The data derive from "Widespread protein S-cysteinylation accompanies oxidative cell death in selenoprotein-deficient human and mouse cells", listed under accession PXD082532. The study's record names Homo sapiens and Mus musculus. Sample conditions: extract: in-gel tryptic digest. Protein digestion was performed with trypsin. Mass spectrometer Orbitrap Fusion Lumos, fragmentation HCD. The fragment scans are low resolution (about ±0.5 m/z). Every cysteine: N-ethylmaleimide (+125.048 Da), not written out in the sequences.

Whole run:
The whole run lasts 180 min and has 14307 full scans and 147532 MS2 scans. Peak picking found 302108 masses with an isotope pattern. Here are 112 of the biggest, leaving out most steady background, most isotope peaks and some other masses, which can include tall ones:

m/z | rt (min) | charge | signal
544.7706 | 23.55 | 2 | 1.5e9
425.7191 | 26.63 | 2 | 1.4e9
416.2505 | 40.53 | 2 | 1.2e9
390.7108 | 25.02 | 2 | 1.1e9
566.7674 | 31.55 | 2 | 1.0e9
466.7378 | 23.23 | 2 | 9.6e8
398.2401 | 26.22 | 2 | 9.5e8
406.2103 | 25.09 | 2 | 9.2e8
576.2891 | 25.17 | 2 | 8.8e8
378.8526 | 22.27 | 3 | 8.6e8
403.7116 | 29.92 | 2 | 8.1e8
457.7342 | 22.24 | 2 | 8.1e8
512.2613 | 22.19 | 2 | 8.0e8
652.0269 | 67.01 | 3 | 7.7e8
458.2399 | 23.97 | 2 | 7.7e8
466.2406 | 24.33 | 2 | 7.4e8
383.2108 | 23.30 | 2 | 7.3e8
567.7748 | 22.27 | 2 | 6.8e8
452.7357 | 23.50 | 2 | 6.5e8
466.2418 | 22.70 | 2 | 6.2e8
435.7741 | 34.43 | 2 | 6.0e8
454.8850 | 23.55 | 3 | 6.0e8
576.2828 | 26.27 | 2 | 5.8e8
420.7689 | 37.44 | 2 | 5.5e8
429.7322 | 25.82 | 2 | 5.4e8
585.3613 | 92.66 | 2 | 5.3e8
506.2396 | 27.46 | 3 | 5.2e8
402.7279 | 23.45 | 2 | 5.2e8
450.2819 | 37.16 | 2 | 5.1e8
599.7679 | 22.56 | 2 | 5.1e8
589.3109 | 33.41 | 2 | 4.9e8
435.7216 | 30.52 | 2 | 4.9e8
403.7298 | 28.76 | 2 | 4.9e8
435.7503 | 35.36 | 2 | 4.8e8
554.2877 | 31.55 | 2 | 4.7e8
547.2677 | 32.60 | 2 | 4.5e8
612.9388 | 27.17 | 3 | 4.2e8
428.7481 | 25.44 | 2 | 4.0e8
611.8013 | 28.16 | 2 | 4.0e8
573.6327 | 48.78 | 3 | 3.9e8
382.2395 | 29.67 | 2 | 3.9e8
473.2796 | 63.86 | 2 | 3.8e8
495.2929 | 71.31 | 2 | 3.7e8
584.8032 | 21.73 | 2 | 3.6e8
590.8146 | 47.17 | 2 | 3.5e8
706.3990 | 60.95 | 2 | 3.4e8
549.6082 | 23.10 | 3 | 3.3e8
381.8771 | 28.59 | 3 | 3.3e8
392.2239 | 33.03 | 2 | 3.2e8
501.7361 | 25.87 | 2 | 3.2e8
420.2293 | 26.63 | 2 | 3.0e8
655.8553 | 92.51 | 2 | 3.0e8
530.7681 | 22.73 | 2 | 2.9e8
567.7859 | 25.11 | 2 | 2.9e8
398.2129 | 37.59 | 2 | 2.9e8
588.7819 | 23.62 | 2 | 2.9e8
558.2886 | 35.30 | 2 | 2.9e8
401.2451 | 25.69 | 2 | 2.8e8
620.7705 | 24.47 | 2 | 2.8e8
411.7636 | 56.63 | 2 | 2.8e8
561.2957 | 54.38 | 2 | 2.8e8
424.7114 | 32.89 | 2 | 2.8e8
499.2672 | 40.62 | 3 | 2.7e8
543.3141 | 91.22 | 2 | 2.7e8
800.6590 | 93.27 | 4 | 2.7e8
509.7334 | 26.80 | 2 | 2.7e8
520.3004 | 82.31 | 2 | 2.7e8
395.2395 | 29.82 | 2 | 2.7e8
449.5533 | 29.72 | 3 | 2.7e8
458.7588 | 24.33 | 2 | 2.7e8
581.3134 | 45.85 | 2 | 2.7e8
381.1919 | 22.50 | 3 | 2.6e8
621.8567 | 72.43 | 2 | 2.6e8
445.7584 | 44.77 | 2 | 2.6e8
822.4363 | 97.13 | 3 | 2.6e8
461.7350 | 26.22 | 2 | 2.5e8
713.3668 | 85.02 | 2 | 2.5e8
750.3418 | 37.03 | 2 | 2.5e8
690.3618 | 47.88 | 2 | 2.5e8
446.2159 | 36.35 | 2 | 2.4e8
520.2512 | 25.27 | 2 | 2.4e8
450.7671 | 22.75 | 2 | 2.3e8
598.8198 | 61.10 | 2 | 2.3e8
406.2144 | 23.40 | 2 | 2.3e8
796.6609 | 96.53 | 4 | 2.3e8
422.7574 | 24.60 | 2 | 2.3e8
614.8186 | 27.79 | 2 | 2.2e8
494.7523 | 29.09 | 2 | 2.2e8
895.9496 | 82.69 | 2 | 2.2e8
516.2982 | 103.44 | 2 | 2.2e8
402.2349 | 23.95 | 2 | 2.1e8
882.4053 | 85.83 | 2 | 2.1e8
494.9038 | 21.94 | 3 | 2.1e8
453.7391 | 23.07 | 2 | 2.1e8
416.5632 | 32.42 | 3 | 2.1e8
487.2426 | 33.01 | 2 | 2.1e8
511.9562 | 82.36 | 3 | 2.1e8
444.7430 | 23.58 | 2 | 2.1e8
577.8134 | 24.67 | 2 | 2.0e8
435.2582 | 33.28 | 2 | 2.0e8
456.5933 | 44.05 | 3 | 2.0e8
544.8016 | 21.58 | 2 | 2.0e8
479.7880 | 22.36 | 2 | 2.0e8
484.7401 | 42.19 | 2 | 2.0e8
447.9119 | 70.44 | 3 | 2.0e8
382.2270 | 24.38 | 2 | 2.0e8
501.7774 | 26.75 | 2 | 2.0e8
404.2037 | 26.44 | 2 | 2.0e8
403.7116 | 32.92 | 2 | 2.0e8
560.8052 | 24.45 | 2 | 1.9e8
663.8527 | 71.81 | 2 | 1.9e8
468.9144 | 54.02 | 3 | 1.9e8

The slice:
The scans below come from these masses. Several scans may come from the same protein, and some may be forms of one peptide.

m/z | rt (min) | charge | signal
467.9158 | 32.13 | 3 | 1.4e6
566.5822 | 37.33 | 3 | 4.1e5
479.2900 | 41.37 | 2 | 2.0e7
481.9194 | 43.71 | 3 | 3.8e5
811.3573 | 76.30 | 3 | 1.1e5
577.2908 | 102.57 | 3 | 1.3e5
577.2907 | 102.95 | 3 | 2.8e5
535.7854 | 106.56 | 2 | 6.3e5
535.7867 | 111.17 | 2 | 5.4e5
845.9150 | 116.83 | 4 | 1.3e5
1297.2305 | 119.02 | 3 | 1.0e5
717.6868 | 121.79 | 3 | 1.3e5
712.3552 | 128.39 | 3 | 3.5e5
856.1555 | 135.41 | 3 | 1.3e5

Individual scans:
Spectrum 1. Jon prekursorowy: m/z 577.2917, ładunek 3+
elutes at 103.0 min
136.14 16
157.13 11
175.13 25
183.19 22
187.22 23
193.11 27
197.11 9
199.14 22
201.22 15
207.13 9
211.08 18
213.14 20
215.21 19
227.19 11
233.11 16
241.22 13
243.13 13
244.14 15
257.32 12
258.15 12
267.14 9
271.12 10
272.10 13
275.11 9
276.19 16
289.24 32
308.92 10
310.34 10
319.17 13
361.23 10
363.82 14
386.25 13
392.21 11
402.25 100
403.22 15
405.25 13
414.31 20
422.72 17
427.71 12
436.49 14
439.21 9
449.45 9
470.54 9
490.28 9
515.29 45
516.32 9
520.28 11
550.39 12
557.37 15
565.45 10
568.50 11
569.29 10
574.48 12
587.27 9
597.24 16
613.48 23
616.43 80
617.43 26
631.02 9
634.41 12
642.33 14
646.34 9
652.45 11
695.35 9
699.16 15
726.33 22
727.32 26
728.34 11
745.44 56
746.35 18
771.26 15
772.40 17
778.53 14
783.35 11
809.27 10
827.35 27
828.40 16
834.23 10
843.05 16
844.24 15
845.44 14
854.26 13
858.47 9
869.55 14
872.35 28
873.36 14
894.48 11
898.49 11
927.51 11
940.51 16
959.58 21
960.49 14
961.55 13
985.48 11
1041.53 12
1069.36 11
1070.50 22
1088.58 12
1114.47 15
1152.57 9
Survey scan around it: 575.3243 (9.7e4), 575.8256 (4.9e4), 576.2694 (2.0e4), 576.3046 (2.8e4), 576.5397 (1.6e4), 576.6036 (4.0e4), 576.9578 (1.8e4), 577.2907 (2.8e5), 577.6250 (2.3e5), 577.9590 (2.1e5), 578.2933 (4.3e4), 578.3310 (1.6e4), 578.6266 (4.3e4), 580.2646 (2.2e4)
Proposed sequence: CYLHETLETIINR, probability 0.99
Peaks accounted for: 175.13 = y1, 289.24 = y2, 402.25 = y3, 515.29 = y4, 616.43 = y5, 745.44 = y6, 858.47 = y7, 959.58 = y8, 1088.58 = y9, 613.48 = y10 2+, 392.21 = b2, 642.33 = b4, 771.26 = b5, 386.25 = b5 2+, 872.35 = b6, 985.48 = b7, 1114.47 = b8, 778.53 = b12 2+, 157.13 = y1-H2O, 271.12 = y2-H2O, 272.10 = y2-NH3, 136.14 = imm. Y, 403.22 = y3 isotope, 516.32 = y4 isotope, 617.43 = y5 isotope, 746.35 = y6 isotope, 873.36 = b6 isotope, 960.49 = y8 isotope

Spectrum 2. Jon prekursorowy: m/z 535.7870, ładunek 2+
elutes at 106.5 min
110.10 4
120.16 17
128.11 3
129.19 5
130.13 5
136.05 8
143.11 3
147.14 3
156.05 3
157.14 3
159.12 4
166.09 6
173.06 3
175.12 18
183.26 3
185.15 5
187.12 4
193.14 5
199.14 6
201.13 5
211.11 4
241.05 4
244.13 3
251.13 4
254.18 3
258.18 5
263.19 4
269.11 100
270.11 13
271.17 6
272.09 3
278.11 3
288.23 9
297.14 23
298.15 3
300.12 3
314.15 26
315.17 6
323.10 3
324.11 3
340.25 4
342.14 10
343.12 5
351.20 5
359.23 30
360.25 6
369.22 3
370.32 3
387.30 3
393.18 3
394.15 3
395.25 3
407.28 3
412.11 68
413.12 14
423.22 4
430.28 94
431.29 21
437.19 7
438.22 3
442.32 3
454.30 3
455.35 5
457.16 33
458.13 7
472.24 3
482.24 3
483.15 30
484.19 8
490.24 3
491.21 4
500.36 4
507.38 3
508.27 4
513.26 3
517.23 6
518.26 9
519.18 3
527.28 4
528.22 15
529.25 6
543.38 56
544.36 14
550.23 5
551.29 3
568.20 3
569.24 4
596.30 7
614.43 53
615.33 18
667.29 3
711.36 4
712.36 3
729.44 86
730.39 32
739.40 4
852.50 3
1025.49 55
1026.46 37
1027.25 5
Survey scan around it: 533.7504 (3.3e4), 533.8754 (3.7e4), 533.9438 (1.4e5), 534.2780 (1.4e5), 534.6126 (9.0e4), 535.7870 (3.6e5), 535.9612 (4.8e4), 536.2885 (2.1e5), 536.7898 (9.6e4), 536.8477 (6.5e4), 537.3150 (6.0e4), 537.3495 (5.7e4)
Proposed sequence: CLDALAALR, probability 0.99
Peaks accounted for: 175.12 = y1, 288.23 = y2, 359.23 = y3, 430.28 = y4, 543.38 = y5, 614.43 = y6, 729.44 = y7, 342.14 = b2, 457.16 = b3, 528.22 = b4, 157.14 = y1-H2O, 324.11 = b2-H2O, 201.13 = a1, 314.15 = a2, 360.25 = y3 isotope, 431.29 = y4 isotope, 458.13 = b3 isotope, 529.25 = b4 isotope, 544.36 = y5 isotope, 615.33 = y6 isotope, 730.39 = y7 isotope

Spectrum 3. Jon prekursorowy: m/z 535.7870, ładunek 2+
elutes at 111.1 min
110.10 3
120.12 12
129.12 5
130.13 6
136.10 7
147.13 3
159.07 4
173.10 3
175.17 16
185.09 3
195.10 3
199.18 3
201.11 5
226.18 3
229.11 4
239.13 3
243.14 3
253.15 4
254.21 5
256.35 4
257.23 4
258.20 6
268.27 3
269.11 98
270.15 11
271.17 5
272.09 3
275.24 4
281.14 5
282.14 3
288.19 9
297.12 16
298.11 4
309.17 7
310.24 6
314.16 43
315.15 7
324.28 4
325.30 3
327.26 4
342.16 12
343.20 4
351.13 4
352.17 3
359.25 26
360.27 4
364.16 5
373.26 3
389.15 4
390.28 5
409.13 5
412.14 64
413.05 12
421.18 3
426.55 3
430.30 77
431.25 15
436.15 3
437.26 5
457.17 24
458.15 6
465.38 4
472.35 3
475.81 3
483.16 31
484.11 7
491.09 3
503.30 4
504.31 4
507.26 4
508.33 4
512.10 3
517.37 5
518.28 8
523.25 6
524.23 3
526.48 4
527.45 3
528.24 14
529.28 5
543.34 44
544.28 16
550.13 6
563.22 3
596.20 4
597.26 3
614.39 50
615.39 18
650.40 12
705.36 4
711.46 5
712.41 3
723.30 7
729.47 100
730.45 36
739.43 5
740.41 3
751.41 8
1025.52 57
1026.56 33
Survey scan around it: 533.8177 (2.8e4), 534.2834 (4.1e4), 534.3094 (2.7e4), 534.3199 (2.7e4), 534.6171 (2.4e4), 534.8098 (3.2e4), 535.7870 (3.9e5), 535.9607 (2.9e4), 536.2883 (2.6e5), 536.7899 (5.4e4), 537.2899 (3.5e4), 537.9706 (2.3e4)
The same precursor as scan 2, but 5 min later. The peaks in common include scan 2's b4, y1, y2, y3, y4, y5, y6 and y7.
Proposed sequence: CLDALAALR, probability 0.99
Peaks accounted for: 175.17 = y1, 288.19 = y2, 359.25 = y3, 430.30 = y4, 543.34 = y5, 614.39 = y6, 729.47 = y7, 342.16 = b2, 457.17 = b3, 528.24 = b4, 711.46 = y7-H2O, 201.11 = a1, 314.16 = a2, 360.27 = y3 isotope, 431.25 = y4 isotope, 458.15 = b3 isotope, 529.28 = b4 isotope, 544.28 = y5 isotope, 615.39 = y6 isotope, 730.45 = y7 isotope

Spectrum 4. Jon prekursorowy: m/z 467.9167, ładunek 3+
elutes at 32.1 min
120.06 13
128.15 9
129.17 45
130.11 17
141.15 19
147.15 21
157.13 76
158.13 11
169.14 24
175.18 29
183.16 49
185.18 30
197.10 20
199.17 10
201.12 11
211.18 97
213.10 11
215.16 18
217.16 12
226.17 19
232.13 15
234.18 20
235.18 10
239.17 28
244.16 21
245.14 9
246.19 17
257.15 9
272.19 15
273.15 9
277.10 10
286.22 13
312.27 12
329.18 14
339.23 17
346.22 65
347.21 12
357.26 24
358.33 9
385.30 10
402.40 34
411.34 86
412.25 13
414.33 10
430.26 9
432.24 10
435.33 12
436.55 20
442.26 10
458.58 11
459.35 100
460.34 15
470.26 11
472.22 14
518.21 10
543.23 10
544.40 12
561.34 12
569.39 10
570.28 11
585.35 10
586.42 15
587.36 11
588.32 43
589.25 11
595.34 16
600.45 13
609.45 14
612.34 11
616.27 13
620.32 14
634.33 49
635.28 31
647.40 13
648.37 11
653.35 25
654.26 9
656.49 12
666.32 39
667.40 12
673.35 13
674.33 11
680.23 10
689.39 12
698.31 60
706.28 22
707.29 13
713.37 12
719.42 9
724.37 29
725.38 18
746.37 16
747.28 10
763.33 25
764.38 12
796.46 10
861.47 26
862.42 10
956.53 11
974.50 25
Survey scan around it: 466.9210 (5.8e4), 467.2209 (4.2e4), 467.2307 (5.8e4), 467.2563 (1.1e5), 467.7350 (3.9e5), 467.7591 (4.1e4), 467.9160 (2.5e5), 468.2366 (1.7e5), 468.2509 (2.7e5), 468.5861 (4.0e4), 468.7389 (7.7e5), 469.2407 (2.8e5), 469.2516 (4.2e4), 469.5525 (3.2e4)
Proposed sequence: ALDKLDGTEINGR, probability 0.99
Peaks accounted for: 175.18 = y1, 232.13 = y2, 346.22 = y3, 459.35 = y4, 588.32 = y5, 689.39 = y6, 746.37 = y7, 861.47 = y8, 974.50 = y9, 609.45 = y11 2+, 666.32 = y12 2+, 185.18 = b2, 656.49 = b6, 713.37 = b7, 357.26 = b7 2+, 442.26 = y4-NH3, 272.19 = a3, 157.13 = y1-H2O or a2, 329.18 = y3-NH3 or b6 2+, 460.34 = y4 isotope, 589.25 = y5 isotope, 747.28 = y7 isotope, 862.42 = y8 isotope

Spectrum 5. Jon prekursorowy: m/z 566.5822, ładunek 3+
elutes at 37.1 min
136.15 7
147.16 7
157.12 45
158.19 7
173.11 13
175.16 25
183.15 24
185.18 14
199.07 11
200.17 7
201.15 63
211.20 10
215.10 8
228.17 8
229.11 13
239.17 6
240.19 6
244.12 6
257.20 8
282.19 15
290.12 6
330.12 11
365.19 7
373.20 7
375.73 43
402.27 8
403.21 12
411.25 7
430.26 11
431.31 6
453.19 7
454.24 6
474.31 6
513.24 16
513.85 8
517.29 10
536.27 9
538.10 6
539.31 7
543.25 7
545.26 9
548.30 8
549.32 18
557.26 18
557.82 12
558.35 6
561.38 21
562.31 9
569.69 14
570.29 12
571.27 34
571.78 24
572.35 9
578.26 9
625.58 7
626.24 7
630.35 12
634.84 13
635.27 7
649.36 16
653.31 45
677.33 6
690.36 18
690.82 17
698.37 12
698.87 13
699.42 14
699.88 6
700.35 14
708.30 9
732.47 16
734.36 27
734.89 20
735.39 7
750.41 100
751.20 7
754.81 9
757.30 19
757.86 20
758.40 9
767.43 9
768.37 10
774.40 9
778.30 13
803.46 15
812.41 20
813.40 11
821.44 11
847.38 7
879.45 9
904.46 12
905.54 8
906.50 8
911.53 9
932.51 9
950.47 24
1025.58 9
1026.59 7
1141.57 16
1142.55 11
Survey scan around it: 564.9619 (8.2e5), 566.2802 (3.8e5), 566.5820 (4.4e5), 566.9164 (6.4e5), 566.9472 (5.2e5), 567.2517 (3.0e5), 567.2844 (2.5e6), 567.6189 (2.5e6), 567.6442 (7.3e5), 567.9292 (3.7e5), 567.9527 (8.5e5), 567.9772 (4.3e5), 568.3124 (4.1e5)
Proposed sequence: unidentified

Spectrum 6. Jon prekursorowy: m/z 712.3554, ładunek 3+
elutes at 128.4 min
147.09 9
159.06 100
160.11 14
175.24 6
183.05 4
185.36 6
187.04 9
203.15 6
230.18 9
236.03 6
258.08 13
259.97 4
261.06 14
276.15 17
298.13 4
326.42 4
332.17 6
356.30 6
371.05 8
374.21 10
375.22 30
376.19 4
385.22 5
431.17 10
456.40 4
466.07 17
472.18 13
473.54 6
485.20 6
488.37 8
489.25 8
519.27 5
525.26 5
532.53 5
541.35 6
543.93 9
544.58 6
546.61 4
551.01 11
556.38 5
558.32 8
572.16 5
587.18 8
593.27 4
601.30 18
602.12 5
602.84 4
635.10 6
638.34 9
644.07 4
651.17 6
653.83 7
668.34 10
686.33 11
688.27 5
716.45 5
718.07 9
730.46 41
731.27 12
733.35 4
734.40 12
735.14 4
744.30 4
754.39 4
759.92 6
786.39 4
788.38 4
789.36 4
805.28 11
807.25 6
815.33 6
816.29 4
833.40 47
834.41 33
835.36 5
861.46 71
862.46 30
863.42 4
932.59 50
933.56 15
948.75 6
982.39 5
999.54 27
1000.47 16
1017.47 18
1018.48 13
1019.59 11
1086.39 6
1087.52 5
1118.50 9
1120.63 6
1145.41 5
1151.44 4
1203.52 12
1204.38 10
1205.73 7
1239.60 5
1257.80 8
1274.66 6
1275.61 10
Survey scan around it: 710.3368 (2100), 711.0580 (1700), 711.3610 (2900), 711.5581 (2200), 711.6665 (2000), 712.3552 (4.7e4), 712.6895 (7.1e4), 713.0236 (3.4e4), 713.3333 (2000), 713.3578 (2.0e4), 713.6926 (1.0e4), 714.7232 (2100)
Proposed sequence: VPTWSDFPSWAMELLVEK, probability 0.99
Peaks accounted for: 147.09 = y1, 276.15 = y2, 375.22 = y3, 488.37 = y4, 601.30 = y5, 730.46 = y6, 861.46 = y7, 431.17 = y7 2+, 932.59 = y8, 1118.50 = y9, 1205.73 = y10, 298.13 = b3, 686.33 = b6, 833.40 = b7, 1017.47 = b9, 1203.52 = b10, 1274.66 = b11, 258.08 = y2-H2O, 551.01 = y9-H2O 2+, 668.34 = b6-H2O, 159.06 = imm. W, 376.19 = y3 isotope, 602.12 = y5 isotope, 731.27 = y6 isotope, 862.46 = y7 isotope, 933.56 = y8 isotope, 1204.38 = b10 isotope

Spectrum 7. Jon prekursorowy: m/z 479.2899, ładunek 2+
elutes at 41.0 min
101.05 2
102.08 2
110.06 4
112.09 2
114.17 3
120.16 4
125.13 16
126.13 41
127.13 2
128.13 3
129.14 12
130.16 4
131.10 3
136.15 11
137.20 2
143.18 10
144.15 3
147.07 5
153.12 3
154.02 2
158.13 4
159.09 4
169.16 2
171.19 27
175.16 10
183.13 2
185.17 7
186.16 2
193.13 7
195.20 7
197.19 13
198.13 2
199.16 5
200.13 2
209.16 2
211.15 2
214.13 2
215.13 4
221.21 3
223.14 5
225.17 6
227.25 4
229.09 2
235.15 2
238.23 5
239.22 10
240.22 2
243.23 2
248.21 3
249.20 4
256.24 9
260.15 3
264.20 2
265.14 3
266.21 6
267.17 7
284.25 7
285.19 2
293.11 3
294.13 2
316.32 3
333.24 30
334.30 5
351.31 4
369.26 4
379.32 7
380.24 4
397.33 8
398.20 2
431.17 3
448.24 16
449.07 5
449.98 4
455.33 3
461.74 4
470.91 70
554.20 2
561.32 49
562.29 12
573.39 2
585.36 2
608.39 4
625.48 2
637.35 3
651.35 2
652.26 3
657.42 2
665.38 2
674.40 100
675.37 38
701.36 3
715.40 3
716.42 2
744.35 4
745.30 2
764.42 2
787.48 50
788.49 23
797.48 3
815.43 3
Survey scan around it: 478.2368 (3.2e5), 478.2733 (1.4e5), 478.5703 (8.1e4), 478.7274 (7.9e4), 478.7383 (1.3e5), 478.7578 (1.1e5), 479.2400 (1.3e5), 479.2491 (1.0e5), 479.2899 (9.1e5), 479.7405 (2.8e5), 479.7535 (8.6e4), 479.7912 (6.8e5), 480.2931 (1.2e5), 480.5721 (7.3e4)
Proposed sequence: GILTSTPIR, probability 0.90
Peaks accounted for: 175.16 = y1, 674.40 = y6, 787.48 = y7, 171.19 = b2, 284.25 = b3, 158.13 = y1-NH3, 657.42 = y6-NH3, 153.12 = b2-H2O, 266.21 = b3-H2O, 143.18 = a2, 256.24 = a3, 675.37 = y6 isotope, 788.49 = y7 isotope

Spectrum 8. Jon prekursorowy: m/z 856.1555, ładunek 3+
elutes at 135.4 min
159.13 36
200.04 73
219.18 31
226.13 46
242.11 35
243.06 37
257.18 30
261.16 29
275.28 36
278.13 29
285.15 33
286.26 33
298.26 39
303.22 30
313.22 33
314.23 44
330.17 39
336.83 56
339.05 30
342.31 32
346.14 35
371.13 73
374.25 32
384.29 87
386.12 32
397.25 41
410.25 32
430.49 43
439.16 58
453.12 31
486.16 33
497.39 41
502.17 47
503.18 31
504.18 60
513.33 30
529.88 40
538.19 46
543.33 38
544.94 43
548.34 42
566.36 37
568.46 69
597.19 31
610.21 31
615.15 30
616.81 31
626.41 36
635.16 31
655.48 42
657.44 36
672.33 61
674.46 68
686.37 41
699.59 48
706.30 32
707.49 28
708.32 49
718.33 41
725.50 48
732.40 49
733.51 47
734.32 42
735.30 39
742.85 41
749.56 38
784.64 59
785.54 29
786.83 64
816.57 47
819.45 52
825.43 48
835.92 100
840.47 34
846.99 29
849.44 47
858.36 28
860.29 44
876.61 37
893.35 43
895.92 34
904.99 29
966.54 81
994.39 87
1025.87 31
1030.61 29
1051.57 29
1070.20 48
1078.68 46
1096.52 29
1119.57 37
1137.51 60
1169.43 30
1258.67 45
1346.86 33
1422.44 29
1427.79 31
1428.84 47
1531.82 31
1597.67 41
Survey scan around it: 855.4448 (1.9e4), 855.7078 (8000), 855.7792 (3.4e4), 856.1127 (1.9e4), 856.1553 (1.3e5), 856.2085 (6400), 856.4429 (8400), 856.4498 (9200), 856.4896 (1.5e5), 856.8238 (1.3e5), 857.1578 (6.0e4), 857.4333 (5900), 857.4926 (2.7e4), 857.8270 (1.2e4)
Proposed sequence: unassigned

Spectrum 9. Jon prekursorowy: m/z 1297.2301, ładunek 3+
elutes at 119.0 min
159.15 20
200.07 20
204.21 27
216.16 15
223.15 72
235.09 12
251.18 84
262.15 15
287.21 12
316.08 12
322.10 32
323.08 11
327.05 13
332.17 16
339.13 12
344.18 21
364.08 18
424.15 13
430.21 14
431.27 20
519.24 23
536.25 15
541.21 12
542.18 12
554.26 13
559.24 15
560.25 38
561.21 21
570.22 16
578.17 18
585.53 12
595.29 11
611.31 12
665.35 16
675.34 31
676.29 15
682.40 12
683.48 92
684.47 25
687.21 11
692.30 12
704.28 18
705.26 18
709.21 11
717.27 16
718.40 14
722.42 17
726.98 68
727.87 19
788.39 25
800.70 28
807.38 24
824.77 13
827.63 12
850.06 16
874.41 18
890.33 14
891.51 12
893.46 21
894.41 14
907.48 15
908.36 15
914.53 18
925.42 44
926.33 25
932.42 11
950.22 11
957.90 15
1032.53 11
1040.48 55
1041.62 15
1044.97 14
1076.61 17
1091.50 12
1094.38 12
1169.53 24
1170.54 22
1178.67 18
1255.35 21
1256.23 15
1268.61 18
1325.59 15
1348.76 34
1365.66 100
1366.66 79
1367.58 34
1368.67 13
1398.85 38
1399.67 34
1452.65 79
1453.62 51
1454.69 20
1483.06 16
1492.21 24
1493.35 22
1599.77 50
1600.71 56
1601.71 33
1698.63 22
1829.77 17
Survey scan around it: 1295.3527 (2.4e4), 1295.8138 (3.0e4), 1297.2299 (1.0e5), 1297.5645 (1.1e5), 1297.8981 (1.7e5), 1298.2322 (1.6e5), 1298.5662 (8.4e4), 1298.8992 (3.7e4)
Proposed sequence: SYAQSQGWWTGEGEFNFSEVFSPVEDHLDCGAGK, probability 0.99
Peaks accounted for: 204.21 = y2, 332.17 = y4, 560.25 = y5, 675.34 = y6, 788.39 = y7, 925.42 = y8, 1040.48 = y9, 1169.53 = y10, 1268.61 = y11, 1365.66 = y12, 683.48 = y12 2+, 1452.65 = y13, 726.98 = y13 2+, 1599.77 = y14, 850.06 = y15 2+, 914.53 = y16 2+, 957.90 = y17 2+, 1255.35 = y22 2+, 1398.85 = y25 2+, 251.18 = b2, 322.10 = b3, 665.35 = b6, 722.42 = b7, 1094.38 = b9, 907.48 = y8-H2O, 519.24 = b5-H2O, 704.28 = b7-H2O, 890.33 = b8-H2O, 223.15 = a2, 159.15 = imm. W, 676.29 = y6 isotope, 926.33 = y8 isotope, 1041.62 = y9 isotope, 1366.66 = y12 isotope, 1453.62 = y13 isotope, 1600.71 = y14 isotope

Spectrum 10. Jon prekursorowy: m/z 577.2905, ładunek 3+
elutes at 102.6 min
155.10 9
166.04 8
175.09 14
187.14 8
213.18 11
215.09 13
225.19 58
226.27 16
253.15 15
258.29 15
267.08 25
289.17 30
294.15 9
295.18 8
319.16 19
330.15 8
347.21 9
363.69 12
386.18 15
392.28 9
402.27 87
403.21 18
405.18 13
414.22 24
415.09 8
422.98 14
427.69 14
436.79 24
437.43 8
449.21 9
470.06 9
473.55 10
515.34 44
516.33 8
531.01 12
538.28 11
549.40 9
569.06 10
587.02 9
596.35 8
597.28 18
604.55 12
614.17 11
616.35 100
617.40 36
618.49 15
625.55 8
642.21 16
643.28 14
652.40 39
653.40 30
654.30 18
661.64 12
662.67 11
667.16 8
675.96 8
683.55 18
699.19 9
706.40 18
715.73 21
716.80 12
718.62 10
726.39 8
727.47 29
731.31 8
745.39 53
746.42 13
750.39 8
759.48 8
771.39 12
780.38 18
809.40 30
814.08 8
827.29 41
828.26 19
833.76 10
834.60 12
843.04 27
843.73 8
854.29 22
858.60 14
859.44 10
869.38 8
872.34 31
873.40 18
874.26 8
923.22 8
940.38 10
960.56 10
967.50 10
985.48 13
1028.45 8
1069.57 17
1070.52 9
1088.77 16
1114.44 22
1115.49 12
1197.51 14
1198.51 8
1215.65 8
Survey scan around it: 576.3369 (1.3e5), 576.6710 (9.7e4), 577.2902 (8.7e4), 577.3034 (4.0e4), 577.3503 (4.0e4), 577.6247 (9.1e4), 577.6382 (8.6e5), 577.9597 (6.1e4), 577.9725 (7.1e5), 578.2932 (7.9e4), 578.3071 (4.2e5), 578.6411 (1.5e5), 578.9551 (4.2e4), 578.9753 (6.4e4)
Same precursor as scan 1 and at about the same time. Shared peaks include scan 1's b7, b8, y1, y2, y3, y4, y5 and y6.
Proposed sequence: CYLHETLETIINR, probability 0.99
Peaks accounted for: 175.09 = y1, 289.17 = y2, 402.27 = y3, 515.34 = y4, 258.29 = y4 2+, 616.35 = y5, 745.39 = y6, 642.21 = b4, 386.18 = b5 2+, 872.34 = b6, 436.79 = b6 2+, 985.48 = b7, 1114.44 = b8, 854.29 = b6-H2O, 1197.51 = b9-H2O, 403.21 = y3 isotope, 516.33 = y4 isotope, 617.40 = y5 isotope, 746.42 = y6 isotope, 873.40 = b6 isotope, 1115.49 = b8 isotope, 1198.51 = b9-H2O isotope

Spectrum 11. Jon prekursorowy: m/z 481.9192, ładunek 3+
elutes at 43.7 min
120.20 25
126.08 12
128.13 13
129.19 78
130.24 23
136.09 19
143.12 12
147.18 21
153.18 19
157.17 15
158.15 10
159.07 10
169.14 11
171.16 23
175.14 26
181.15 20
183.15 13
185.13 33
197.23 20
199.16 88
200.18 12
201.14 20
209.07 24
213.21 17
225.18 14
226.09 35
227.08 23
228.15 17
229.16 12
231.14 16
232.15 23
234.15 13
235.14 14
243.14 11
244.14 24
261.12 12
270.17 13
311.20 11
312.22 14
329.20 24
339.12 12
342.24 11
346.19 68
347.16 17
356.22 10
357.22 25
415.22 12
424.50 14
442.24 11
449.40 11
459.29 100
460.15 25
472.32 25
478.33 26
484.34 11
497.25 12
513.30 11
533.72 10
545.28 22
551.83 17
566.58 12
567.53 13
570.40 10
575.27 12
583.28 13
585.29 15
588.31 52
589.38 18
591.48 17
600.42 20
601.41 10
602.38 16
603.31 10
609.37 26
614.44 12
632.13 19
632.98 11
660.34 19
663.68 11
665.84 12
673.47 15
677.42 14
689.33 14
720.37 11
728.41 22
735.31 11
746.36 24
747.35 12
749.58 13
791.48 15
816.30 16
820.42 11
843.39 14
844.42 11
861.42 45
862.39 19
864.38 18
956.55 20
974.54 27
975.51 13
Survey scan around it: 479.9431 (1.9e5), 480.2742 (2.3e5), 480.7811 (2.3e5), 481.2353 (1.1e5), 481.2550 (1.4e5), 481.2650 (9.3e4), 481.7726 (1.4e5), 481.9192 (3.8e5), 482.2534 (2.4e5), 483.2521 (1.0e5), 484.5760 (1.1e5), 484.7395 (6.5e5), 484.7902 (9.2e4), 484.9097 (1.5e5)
Relative to scan 4, this peptide measures about 42.01 Da heavier. Shared peaks include scan 4's y4, y5, y6, y7, y8, y9, y11 2+ and y12 2+.
Proposed sequence: [+42.0106]-ALDKLDGTEINGR, probability 0.90
Peaks accounted for: 175.14 = y1, 232.15 = y2, 346.19 = y3, 459.29 = y4, 588.31 = y5, 689.33 = y6, 746.36 = y7, 861.42 = y8, 974.54 = y9, 551.83 = y10 2+, 609.37 = y11 2+, 665.84 = y12 2+, 342.24 = b3, 583.28 = b5, 329.20 = y3-NH3, 199.16 = a2, 442.24 = y4-NH3 or a4, 460.15 = y4 isotope, 589.38 = y5 isotope, 747.35 = y7 isotope, 862.39 = y8 isotope, 975.51 = y9 isotope

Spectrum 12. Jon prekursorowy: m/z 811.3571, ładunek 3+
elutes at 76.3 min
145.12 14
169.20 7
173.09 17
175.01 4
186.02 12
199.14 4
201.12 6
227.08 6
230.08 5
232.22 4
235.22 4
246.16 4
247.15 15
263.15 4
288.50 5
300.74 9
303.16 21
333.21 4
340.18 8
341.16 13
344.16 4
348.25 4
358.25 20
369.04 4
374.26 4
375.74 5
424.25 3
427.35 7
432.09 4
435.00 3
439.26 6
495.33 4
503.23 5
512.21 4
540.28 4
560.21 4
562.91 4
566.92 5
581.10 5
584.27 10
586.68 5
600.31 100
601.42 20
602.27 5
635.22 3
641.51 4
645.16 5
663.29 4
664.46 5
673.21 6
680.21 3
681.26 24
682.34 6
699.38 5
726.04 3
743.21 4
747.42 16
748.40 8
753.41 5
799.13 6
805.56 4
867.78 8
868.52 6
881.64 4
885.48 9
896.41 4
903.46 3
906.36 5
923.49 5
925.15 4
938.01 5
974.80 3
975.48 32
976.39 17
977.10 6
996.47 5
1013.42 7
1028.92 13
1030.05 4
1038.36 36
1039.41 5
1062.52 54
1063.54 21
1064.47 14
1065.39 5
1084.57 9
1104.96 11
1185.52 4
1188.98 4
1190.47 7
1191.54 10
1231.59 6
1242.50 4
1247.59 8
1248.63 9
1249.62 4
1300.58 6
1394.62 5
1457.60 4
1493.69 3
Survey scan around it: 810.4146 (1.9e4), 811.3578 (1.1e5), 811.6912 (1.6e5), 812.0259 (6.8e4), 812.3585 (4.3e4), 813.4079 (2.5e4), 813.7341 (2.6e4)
Proposed sequence: TAGQPEGGPGADFGQSCFPAEAGR, probability 0.99
Peaks accounted for: 232.22 = y2, 303.16 = y3, 503.23 = y5, 600.31 = y6, 300.74 = y6 2+, 747.42 = y7, 975.48 = y8, 1062.52 = y9, 1190.47 = y10, 1247.59 = y11, 1394.62 = y12, 867.78 = y16 2+, 896.41 = y17 2+, 173.09 = b2, 230.08 = b3, 358.25 = b4, 584.27 = b6, 923.49 = b11, 1185.52 = b13, 1242.50 = b14, 1457.60 = b16, 1028.92 = y20-H2O 2+, 340.18 = b4-H2O, 341.16 = b4-NH3, 681.26 = b8-NH3, 906.36 = b11-NH3, 145.12 = a2, 1038.36 = b12 or y20 2+, 601.42 = y6 isotope, 682.34 = b8-NH3 isotope, 748.40 = y7 isotope, 976.39 = y8 isotope, 1063.54 = y9 isotope

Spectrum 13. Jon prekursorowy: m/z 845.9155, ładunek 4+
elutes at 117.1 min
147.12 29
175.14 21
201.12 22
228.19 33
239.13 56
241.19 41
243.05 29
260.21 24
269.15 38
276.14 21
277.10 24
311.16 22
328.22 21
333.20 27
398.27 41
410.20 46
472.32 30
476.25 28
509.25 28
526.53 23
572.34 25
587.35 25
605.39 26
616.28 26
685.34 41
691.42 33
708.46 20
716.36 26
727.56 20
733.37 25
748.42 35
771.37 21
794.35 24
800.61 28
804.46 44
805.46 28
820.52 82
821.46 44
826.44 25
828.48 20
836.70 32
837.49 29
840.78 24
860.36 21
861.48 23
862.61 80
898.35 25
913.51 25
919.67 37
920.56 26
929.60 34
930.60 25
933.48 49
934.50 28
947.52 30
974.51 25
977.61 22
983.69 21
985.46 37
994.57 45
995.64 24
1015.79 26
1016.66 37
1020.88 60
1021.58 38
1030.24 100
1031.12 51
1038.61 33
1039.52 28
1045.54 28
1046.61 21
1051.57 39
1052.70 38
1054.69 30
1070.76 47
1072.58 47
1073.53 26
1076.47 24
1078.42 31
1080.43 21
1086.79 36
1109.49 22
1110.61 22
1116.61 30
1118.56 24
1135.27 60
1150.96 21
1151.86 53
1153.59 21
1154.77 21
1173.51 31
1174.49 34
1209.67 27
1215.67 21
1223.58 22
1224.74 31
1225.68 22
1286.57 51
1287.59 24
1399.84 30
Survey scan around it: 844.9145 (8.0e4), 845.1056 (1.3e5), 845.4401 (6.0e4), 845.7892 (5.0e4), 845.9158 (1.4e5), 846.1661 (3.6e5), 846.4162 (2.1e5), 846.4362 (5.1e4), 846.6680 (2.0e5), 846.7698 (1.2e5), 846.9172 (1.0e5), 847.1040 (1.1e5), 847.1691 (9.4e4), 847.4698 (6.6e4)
Proposed sequence: THYGLLFDEFQGLSHLEALEM[+15.9949]LSQESEIK, probability 0.99
Peaks accounted for: 147.12 = y1, 260.21 = y2, 476.25 = y4, 605.39 = y5, 733.37 = y6, 820.52 = y7, 933.48 = y8, 1080.43 = y9, 1209.67 = y10, 1015.79 = y18 2+, 239.13 = b2, 572.34 = b5, 685.34 = b6, 947.52 = b8, 1076.47 = b9, 1223.58 = b10, 994.57 = b17 2+, 1030.24 = b18 2+, 1086.79 = b19 2+, 1150.96 = b20 2+, 1224.74 = b21 2+, 587.35 = y5-H2O, 716.36 = y6-NH3, 1215.67 = b21-H2O 2+, 821.46 = y7 isotope, 934.50 = y8 isotope

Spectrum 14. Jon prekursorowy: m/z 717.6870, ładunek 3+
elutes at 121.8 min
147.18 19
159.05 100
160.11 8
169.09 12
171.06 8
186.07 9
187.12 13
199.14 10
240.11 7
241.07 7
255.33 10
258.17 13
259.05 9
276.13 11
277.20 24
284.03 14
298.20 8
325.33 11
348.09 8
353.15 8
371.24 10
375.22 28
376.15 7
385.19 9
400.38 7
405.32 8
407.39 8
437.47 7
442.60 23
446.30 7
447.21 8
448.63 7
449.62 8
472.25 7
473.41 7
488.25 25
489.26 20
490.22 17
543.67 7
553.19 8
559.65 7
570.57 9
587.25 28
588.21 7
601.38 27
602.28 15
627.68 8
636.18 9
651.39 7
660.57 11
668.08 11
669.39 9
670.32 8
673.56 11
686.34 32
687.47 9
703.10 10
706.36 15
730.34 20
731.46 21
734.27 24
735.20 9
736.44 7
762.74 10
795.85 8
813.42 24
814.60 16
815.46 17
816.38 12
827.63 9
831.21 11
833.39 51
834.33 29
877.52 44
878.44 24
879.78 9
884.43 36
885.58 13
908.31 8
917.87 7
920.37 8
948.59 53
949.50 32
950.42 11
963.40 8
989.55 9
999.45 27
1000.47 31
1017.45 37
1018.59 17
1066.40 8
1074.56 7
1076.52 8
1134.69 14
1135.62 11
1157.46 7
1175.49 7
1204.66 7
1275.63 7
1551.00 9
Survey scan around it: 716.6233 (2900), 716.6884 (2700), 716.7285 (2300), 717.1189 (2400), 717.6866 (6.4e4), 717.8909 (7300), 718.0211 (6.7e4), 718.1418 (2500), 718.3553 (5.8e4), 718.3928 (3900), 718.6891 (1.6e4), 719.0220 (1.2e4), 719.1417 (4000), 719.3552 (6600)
Relative to scan 6, the neutral mass is about 15.99 Da heavier. Recurring here: that scan's b7, b9, y1, y2, y3, y4, y5 and y6. Shifted by that mass: scan 6's y7 to 877.52, y8 to 948.59, y9 to 1134.69.
Proposed sequence: VPTWSDFPSWAM[+15.9949]ELLVEK, probability 0.99
Peaks accounted for: 147.18 = y1, 276.13 = y2, 375.22 = y3, 488.25 = y4, 601.38 = y5, 730.34 = y6, 877.52 = y7, 948.59 = y8, 1134.69 = y9, 298.20 = b3, 686.34 = b6, 833.39 = b7, 1017.45 = b9, 258.17 = y2-H2O, 1204.66 = y10-NH3, 553.19 = b5-H2O, 815.46 = b7-H2O, 999.45 = b9-H2O, 169.09 = a2, 159.05 = imm. W, 376.15 = y3 isotope, 687.47 = b6 isotope, 878.44 = y7 isotope, 949.50 = y8 isotope, 1018.59 = b9 isotope, 1135.62 = y9 isotope

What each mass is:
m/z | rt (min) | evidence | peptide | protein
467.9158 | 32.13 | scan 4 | ALDKLDGTEINGR | SRSF6
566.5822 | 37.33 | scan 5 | unknown | -
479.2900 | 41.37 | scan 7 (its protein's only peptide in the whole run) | GILTSTPIR | Blzf1 (rests on one peptide)
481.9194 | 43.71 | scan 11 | [+42.0106]-ALDKLDGTEINGR | SRSF6
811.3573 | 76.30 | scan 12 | TAGQPEGGPGADFGQSCFPAEAGR | USP10
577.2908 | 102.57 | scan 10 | CYLHETLETIINR | PRKAG1
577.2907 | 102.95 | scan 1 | CYLHETLETIINR | PRKAG1
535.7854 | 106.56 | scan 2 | CLDALAALR | ZFR
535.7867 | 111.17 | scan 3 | CLDALAALR | ZFR
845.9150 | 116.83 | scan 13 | THYGLLFDEFQGLSHLEALEM[+15.9949]LSQESEIK | FAM114A2
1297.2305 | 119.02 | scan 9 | SYAQSQGWWTGEGEFNFSEVFSPVEDHLDCGAGK | SCRN1
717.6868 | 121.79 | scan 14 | VPTWSDFPSWAM[+15.9949]ELLVEK | ZFR
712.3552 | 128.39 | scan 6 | VPTWSDFPSWAMELLVEK | ZFR
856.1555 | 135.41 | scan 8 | unknown | -

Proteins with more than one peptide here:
- Scans 2, 3, 6 and 14: 2 peptides of Zinc finger RNA-binding protein (ZFR, Q96KR1, Homo sapiens). These scans cover residues 899-907 and 936-953 of its 1074 residues.